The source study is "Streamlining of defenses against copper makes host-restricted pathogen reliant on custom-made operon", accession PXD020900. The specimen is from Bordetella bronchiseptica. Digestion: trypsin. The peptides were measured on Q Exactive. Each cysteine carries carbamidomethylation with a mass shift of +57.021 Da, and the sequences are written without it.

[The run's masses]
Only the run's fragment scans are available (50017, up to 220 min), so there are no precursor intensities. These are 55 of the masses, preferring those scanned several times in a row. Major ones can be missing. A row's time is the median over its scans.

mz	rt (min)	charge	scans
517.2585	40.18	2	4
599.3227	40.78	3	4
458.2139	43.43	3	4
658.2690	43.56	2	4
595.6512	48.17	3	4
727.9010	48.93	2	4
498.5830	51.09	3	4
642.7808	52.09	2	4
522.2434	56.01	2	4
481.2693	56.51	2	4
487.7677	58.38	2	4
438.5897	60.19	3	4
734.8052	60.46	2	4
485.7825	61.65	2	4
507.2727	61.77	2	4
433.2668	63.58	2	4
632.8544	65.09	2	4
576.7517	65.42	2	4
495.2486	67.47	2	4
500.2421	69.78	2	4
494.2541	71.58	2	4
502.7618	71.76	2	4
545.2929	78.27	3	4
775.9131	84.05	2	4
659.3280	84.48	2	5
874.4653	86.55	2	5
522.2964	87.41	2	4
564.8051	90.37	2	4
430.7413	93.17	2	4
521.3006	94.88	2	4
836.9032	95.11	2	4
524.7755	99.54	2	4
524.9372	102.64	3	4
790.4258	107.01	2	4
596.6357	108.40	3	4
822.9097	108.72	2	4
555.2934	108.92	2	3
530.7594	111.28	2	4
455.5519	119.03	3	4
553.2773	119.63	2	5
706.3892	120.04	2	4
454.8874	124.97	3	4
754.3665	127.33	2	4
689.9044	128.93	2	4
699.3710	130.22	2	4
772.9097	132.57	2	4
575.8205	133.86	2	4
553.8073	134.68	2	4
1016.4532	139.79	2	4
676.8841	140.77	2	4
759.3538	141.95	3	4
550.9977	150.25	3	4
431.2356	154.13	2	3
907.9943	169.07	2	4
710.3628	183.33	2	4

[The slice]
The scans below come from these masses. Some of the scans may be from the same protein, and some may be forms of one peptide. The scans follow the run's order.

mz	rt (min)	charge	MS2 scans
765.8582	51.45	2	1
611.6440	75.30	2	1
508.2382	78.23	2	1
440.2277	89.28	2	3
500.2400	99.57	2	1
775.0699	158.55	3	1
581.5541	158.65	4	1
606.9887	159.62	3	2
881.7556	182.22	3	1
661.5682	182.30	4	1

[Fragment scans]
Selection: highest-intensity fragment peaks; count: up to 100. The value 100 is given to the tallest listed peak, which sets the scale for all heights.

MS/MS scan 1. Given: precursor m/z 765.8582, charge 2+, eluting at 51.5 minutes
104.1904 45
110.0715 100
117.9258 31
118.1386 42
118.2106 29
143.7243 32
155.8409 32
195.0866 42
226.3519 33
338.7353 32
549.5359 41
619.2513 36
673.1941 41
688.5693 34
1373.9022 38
Explained peaks:
619.2513 → b(5)
110.0715 → immonium H
Peptide call: HTHDQYGVGLM[Oxidation]TR
Conf.: 0.30

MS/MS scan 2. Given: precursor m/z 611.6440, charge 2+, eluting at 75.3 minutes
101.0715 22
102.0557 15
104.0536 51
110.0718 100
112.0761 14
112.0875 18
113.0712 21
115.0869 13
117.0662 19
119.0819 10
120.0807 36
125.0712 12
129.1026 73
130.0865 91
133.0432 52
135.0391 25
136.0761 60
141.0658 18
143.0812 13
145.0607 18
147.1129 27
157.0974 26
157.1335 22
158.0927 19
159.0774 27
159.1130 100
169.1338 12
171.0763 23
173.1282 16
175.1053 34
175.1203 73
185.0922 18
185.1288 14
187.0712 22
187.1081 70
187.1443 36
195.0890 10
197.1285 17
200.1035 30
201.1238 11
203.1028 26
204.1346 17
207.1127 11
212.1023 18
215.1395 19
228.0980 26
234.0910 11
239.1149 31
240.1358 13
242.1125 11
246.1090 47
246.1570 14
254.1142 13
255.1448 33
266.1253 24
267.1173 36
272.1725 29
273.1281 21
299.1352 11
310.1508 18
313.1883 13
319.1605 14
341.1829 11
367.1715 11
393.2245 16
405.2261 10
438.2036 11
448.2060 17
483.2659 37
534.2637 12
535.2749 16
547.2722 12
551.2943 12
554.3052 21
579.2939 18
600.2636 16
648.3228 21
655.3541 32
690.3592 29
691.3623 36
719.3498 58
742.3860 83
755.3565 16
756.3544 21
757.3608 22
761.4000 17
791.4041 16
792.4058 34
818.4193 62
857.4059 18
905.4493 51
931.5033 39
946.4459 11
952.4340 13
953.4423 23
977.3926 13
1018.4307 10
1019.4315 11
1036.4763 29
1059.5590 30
Explained peaks: none
Peptide call: unknown

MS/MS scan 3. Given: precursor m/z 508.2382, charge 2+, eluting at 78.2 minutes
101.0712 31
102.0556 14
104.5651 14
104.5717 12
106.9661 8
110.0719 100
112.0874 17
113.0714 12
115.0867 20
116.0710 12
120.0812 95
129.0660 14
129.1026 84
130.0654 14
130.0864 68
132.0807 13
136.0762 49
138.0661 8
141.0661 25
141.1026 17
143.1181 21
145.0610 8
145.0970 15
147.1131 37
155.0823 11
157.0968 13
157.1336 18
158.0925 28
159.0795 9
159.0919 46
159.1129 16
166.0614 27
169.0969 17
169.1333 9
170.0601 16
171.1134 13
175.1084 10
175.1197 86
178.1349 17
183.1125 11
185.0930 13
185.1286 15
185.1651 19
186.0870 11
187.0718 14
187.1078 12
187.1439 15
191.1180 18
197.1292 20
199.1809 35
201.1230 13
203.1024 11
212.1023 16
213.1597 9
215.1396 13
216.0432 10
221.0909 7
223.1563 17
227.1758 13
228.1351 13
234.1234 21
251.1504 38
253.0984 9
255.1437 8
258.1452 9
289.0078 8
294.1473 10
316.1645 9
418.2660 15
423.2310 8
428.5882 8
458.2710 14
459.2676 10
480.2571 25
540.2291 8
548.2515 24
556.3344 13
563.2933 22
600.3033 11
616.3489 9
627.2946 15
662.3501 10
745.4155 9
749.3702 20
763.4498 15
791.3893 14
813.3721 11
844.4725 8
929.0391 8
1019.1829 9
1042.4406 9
Explained peaks:
175.1197 → y(1)
480.2571 → y(4)
627.2946 → y(5)
813.3721 → y(6)
203.1024 → b(2)
158.0925 → y(1)-NH3
563.2933 → y(5)-CH4SO
749.3702 → y(6)-CH4SO
185.0930 → b(2)-H2O
175.1084 → a(2)
112.0874 → immonium R-NH3
136.0762 → immonium Y
159.0919 → immonium W
Peptide call: TTWM[Oxidation]YAAR
Conf.: 0.99

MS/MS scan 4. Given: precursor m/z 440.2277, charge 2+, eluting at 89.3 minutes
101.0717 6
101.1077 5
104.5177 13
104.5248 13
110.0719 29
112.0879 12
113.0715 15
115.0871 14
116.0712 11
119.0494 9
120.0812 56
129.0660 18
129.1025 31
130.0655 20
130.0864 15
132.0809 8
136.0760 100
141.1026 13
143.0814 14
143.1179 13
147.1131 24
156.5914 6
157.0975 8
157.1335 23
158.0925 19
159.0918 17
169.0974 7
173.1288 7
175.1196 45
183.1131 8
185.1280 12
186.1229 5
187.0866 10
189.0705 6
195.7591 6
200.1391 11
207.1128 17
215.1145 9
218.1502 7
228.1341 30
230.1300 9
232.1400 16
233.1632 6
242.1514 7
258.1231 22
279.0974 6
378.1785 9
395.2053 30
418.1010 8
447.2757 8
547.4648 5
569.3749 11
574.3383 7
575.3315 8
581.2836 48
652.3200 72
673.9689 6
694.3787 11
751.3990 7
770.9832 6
Explained peaks:
175.1196 → y(1)
232.1400 → y(2)
395.2053 → y(3)
581.2836 → y(4)
652.3200 → y(5)
751.3990 → y(6)
129.0660 → b(2)
228.1341 → b(3)
158.0925 → y(1)-NH3
215.1145 → y(2)-NH3
378.1785 → y(3)-NH3
101.0717 → a(2)
200.1391 → a(3)
129.1025 → int. GV-CO
157.0975 → int. GV
230.1300 → int. AW-CO
258.1231 → int. AW
112.0879 → immonium R-NH3
136.0760 → immonium Y
159.0918 → immonium W
Peptide call: AGVAWYGR
Conf.: 0.99

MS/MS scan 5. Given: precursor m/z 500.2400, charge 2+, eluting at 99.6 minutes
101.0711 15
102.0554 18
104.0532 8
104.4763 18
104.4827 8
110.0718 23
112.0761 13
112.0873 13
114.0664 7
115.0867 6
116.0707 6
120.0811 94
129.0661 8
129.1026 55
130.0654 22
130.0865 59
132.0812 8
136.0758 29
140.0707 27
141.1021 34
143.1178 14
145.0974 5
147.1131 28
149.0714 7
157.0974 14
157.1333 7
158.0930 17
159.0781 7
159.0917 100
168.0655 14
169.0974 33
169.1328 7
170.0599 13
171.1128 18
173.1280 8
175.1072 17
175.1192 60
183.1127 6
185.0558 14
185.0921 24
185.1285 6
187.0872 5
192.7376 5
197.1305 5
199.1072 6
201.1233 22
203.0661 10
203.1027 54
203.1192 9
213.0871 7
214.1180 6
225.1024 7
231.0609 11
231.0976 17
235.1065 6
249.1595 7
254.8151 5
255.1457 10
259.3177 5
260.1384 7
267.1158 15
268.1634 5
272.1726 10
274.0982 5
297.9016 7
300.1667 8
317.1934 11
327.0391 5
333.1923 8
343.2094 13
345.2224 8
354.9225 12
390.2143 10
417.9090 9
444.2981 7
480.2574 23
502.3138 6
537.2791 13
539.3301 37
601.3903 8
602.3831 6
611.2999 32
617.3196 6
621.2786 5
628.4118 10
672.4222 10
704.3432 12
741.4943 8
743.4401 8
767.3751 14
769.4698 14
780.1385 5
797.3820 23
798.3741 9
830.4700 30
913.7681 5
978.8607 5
Compared with scan 3, this peptide measures about 16.00 Da lighter. The peaks in common include that scan's b(2), y(1) and y(4). Shifted by that mass: scan 3's y(5) to 611.2999, y(6) to 797.3820.
Explained peaks:
175.1192 → y(1)
317.1934 → y(3)
480.2574 → y(4)
611.2999 → y(5)
797.3820 → y(6)
203.1027 → b(2)
158.0930 → y(1)-NH3
300.1667 → y(3)-NH3
185.0921 → b(2)-H2O
175.1072 → a(2)
104.0532 → immonium M
112.0873 → immonium R-NH3
136.0758 → immonium Y
159.0917 → immonium W
Peptide call: TTWMYAAR
Conf.: 0.99
Further peaks fit a co-eluting peptide: APSDALVAVR, charge 2, m/z 499.79; its peaks: b(2) 169.0974, y(3) 345.2224, y(6) 628.4118, y(7) 743.4401, y(8) 830.4700

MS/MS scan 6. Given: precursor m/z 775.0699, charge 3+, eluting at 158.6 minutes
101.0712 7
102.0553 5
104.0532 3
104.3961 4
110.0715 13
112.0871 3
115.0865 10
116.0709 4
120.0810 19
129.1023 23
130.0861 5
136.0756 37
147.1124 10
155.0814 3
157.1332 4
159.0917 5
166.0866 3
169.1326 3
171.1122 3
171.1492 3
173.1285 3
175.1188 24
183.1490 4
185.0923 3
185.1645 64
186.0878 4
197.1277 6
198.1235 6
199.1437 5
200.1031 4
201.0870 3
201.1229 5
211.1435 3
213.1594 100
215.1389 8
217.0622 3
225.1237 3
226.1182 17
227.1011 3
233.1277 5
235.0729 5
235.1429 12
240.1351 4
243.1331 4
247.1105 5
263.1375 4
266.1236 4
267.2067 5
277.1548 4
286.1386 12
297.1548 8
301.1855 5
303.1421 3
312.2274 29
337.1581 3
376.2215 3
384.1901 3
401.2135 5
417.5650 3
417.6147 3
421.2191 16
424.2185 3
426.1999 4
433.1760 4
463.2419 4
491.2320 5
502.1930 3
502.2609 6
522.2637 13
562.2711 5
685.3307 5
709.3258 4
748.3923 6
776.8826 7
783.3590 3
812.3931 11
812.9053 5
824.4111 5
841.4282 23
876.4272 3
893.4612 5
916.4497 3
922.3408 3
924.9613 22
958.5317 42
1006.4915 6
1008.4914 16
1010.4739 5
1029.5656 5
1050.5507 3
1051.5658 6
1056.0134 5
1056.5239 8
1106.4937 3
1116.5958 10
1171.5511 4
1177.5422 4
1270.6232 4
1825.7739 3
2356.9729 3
Explained peaks:
175.1188 → y(1)
522.2637 → y(4)
841.4282 → y(6)
421.2191 → y(6)^2
776.8826 → y(13)^2
812.3931 → y(14)^2
876.4272 → y(15)^2
924.9613 → y(16)^2
1006.4915 → y(17)^2
1056.0134 → y(18)^2
213.1594 → b(2)
312.2274 → b(3)
824.4111 → y(6)-NH3
1010.4739 → y(8)-NH3
562.2711 → y(9)-NH3^2
1270.6232 → y(10)-NH3
916.4497 → y(16)-NH3^2
185.1645 → a(2)
171.1492 → int. VV-CO
185.0923 → int. PS
198.1235 → int. PQ-CO
199.1437 → int. VV
200.1031 → int. QA
226.1182 → int. PQ
235.1429 → int. VY-CO
263.1375 → int. VY
266.1236 → int. AGH
297.1548 → int. PQA
337.1581 → int. AGHA
491.2320 → int. PQAGH
101.0712 → immonium Q
110.0715 → immonium H
112.0871 → immonium R-NH3
120.0810 → immonium F
136.0756 → immonium Y
1056.5239 → y(18)^2 iso1
Peptide call: IVVYPQAGHAFLADYRPSYR
Conf.: 0.90

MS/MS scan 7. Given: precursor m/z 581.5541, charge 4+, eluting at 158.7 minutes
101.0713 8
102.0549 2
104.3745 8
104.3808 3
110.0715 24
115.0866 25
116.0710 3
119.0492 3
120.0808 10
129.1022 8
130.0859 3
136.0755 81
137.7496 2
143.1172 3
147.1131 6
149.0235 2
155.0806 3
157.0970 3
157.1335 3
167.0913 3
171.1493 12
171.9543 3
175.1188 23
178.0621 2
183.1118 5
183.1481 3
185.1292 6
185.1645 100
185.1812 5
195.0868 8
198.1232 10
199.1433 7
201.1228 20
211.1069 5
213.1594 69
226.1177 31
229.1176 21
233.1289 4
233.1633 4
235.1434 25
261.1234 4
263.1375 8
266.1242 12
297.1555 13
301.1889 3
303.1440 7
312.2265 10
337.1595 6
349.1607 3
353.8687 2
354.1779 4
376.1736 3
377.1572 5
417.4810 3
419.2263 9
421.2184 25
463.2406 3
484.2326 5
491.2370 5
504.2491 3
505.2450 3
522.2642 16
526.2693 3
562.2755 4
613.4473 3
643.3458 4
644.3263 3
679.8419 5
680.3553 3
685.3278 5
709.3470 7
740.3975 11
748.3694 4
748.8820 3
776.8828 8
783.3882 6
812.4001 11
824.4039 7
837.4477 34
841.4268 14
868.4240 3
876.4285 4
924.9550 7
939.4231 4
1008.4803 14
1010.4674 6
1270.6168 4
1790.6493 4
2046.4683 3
The same neutral mass as scan 6, at another charge and at about the same time. Shared peaks include scan 6's y(1), y(4), y(6), y(6)^2, y(13)^2, y(14)^2, y(15)^2 and y(16)^2.
Explained peaks:
175.1188 → y(1)
522.2642 → y(4)
841.4268 → y(6)
421.2184 → y(6)^2
644.3263 → y(10)^2
679.8419 → y(11)^2
748.3694 → y(12)^2
776.8828 → y(13)^2
812.4001 → y(14)^2
876.4285 → y(15)^2
924.9550 → y(16)^2
213.1594 → b(2)
312.2265 → b(3)
504.2491 → y(4)-H2O
824.4039 → y(6)-NH3
939.4231 → y(7)-NH3
1010.4674 → y(8)-NH3
562.2755 → y(9)-NH3^2
1270.6168 → y(10)-NH3
185.1645 → a(2)
157.1335 → int. LA-CO
167.0913 → int. GH-CO
171.1493 → int. VV-CO
185.1292 → int. LA
195.0868 → int. GH
198.1232 → int. PQ-CO
199.1433 → int. VV
226.1177 → int. PQ
233.1289 → int. YP-CO
235.1434 → int. VY-CO
261.1234 → int. YP
263.1375 → int. VY
266.1242 → int. AGH
297.1555 → int. PQA
337.1595 → int. AGHA
354.1779 → int. PQAG
491.2370 → int. PQAGH
101.0713 → immonium Q
110.0715 → immonium H
120.0808 → immonium F
136.0755 → immonium Y
Peptide call: IVVYPQAGHAFLADYRPSYR
Conf.: 0.99

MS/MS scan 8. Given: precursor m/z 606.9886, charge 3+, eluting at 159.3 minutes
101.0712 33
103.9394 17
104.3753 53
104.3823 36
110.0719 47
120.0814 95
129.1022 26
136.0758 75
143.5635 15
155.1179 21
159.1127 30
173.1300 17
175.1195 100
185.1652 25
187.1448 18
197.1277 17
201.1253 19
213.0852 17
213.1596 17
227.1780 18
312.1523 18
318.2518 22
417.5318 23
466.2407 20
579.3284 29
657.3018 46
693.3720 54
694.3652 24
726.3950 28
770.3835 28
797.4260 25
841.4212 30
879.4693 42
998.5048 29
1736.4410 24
Explained peaks:
175.1195 → y(1)
466.2407 → y(3)
579.3284 → y(4)
693.3720 → y(5)
879.4693 → y(7)
657.3018 → b(6)
770.3835 → b(7)
841.4212 → b(8)
101.0712 → immonium Q
110.0719 → immonium H
136.0758 → immonium Y
Peptide call: LAHDGYLAVSVNLYQR
Conf.: 0.99

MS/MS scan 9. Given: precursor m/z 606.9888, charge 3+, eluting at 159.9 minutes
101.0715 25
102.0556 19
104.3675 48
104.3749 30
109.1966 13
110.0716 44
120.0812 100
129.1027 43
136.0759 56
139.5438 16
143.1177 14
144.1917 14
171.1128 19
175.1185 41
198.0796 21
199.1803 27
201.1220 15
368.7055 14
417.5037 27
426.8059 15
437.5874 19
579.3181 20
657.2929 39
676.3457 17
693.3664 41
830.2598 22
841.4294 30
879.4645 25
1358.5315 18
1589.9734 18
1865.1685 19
Same precursor as scan 8. Recurring here: that scan's b(6), b(8), y(1), y(4), y(5) and y(7).
Explained peaks:
175.1185 → y(1)
579.3181 → y(4)
693.3664 → y(5)
879.4645 → y(7)
657.2929 → b(6)
841.4294 → b(8)
676.3457 → y(5)-NH3
101.0715 → immonium Q
110.0716 → immonium H
136.0759 → immonium Y
Peptide call: LAHDGYLAVSVNLYQR
Conf.: 0.90

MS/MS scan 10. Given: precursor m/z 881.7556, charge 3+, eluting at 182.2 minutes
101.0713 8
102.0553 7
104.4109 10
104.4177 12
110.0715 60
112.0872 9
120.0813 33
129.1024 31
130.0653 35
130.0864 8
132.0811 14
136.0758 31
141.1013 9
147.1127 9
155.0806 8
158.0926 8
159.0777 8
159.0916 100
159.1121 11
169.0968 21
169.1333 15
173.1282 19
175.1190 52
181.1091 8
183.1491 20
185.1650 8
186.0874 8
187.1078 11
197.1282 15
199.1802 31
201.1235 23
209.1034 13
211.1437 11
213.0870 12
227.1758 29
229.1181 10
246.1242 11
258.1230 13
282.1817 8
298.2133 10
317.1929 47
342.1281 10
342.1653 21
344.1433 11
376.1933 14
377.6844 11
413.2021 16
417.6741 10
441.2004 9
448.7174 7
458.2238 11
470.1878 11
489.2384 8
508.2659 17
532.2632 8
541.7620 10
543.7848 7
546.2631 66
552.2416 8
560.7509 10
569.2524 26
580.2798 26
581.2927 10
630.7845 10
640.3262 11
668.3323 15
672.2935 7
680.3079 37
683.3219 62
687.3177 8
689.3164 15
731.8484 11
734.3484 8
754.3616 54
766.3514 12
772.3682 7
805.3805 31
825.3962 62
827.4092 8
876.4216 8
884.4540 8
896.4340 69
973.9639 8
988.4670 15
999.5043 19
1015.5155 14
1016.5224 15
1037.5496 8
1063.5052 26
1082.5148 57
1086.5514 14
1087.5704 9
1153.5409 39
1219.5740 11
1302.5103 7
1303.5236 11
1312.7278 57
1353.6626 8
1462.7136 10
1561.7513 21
Explained peaks:
175.1190 → y(1)
317.1929 → y(3)
489.2384 → y(5)
546.2631 → y(6)
683.3219 → y(7)
342.1653 → y(7)^2
754.3616 → y(8)
377.6844 → y(8)^2
825.3962 → y(9)
413.2021 → y(9)^2
896.4340 → y(10)
448.7174 → y(10)^2
1082.5148 → y(11)
541.7620 → y(11)^2
1153.5409 → y(12)
1353.6626 → y(14)
988.4670 → y(20)^2
197.1282 → b(2)
441.2004 → b(4)
569.2524 → b(5)
668.3323 → b(6)
805.3805 → b(7)
876.4216 → b(8)
1219.5740 → b(11)
689.3164 → b(13)^2
1561.7513 → b(15)
158.0926 → y(1)-NH3
680.3079 → b(13)-H2O^2
772.3682 → b(15)-H2O^2
169.1333 → a(2)
640.3262 → a(6)
159.0777 → int. AS
173.1282 → int. SL-CO
181.1091 → int. HA-CO
201.1235 → int. SL
209.1034 → int. HA
213.0870 → int. PD
229.1181 → int. DL
258.1230 → int. AW
342.1281 → int. PDE
344.1433 → int. DLD
470.1878 → int. PDEQ
101.0713 → immonium Q
102.0553 → immonium E
110.0715 → immonium H
112.0872 → immonium R-NH3
159.0916 → immonium W
Peptide call: VPDEQVHADLDASLAWAAAHGGDAAR
Conf.: 0.99

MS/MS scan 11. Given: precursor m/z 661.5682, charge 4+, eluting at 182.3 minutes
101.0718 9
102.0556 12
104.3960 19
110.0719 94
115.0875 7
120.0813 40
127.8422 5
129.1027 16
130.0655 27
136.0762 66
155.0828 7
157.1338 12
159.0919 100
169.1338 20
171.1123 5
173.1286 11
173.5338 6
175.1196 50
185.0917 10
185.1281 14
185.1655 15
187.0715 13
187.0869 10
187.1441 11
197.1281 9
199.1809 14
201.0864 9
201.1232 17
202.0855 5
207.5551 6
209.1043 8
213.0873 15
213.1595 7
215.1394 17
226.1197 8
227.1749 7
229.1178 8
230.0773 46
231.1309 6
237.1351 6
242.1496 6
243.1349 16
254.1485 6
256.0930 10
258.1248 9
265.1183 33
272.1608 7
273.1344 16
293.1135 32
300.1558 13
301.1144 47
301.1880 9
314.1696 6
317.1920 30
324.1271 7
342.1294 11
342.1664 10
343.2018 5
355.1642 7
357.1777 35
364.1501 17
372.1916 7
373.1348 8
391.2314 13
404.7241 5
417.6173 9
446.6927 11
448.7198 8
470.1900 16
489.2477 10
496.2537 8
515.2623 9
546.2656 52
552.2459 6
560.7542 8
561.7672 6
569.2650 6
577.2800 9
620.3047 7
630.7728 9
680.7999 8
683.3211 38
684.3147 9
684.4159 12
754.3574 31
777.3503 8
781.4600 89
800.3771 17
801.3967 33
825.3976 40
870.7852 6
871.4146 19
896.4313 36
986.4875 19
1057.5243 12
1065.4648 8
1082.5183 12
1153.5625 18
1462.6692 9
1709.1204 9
Same neutral mass as scan 10, in a different charge state and at about the same time. Shared peaks include that scan's y(7), y(7)^2, y(8), y(9), y(10), y(10)^2, y(11) and y(12).
Explained peaks:
175.1196 → y(1)
317.1920 → y(3)
489.2477 → y(5)
546.2656 → y(6)
683.3211 → y(7)
342.1664 → y(7)^2
754.3574 → y(8)
825.3976 → y(9)
896.4313 → y(10)
448.7198 → y(10)^2
1082.5183 → y(11)
1153.5625 → y(12)
577.2800 → y(12)^2
197.1281 → b(2)
569.2650 → b(5)
265.1183 → y(6)-NH3^2
1065.4648 → y(11)-NH3
680.7999 → b(13)-NH3^2
169.1338 → a(2)
230.0773 → int. GGD
254.1485 → int. ASL-H2O
272.1608 → int. ASL
300.1558 → int. ADL
301.1144 → int. GGDA
342.1294 → int. PDE
357.1777 → int. EQV
373.1348 → int. DEQ
470.1900 → int. PDEQ
101.0718 → immonium Q
102.0556 → immonium E
110.0719 → immonium H
159.0919 → immonium W
Peptide call: VPDEQVHADLDASLAWAAAHGGDAAR
Conf.: 0.90

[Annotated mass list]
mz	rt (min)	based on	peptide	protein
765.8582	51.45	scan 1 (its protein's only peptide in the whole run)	HTHDQYGVGLM[Oxidation]TR (only a guess)	AraC-like ligand binding domain protein (A0ABR4RBM6), if the peptide is right (rests on one peptide)
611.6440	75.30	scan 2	unassigned	-
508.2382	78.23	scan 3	TTWM[Oxidation]YAAR	Dienelactone hydrolase family protein (A0ABR4RBQ3)
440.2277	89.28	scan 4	AGVAWYGR	Dienelactone hydrolase family protein (A0ABR4RBQ3)
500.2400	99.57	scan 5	TTWMYAAR	Dienelactone hydrolase family protein (A0ABR4RBQ3)
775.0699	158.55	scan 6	IVVYPQAGHAFLADYRPSYR	Dienelactone hydrolase family protein (A0ABR4RBQ3)
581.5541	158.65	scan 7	IVVYPQAGHAFLADYRPSYR	Dienelactone hydrolase family protein (A0ABR4RBQ3)
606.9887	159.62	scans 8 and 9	LAHDGYLAVSVNLYQR	Dienelactone hydrolase family protein (A0ABR4RBQ3)
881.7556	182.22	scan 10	VPDEQVHADLDASLAWAAAHGGDAAR	Dienelactone hydrolase family protein (A0ABR4RBQ3)
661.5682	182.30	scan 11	VPDEQVHADLDASLAWAAAHGGDAAR	Dienelactone hydrolase family protein (A0ABR4RBQ3)

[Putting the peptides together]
- Scans 3, 4, 5, 6, 7, 8, 9, 10 and 11: 5 peptides of Dienelactone hydrolase family protein (L490_3069, A0ABR4RBQ3). These scans cover residues 72-87, 108-133, 145-152, 158-165 and 224-243 of its 262 residues.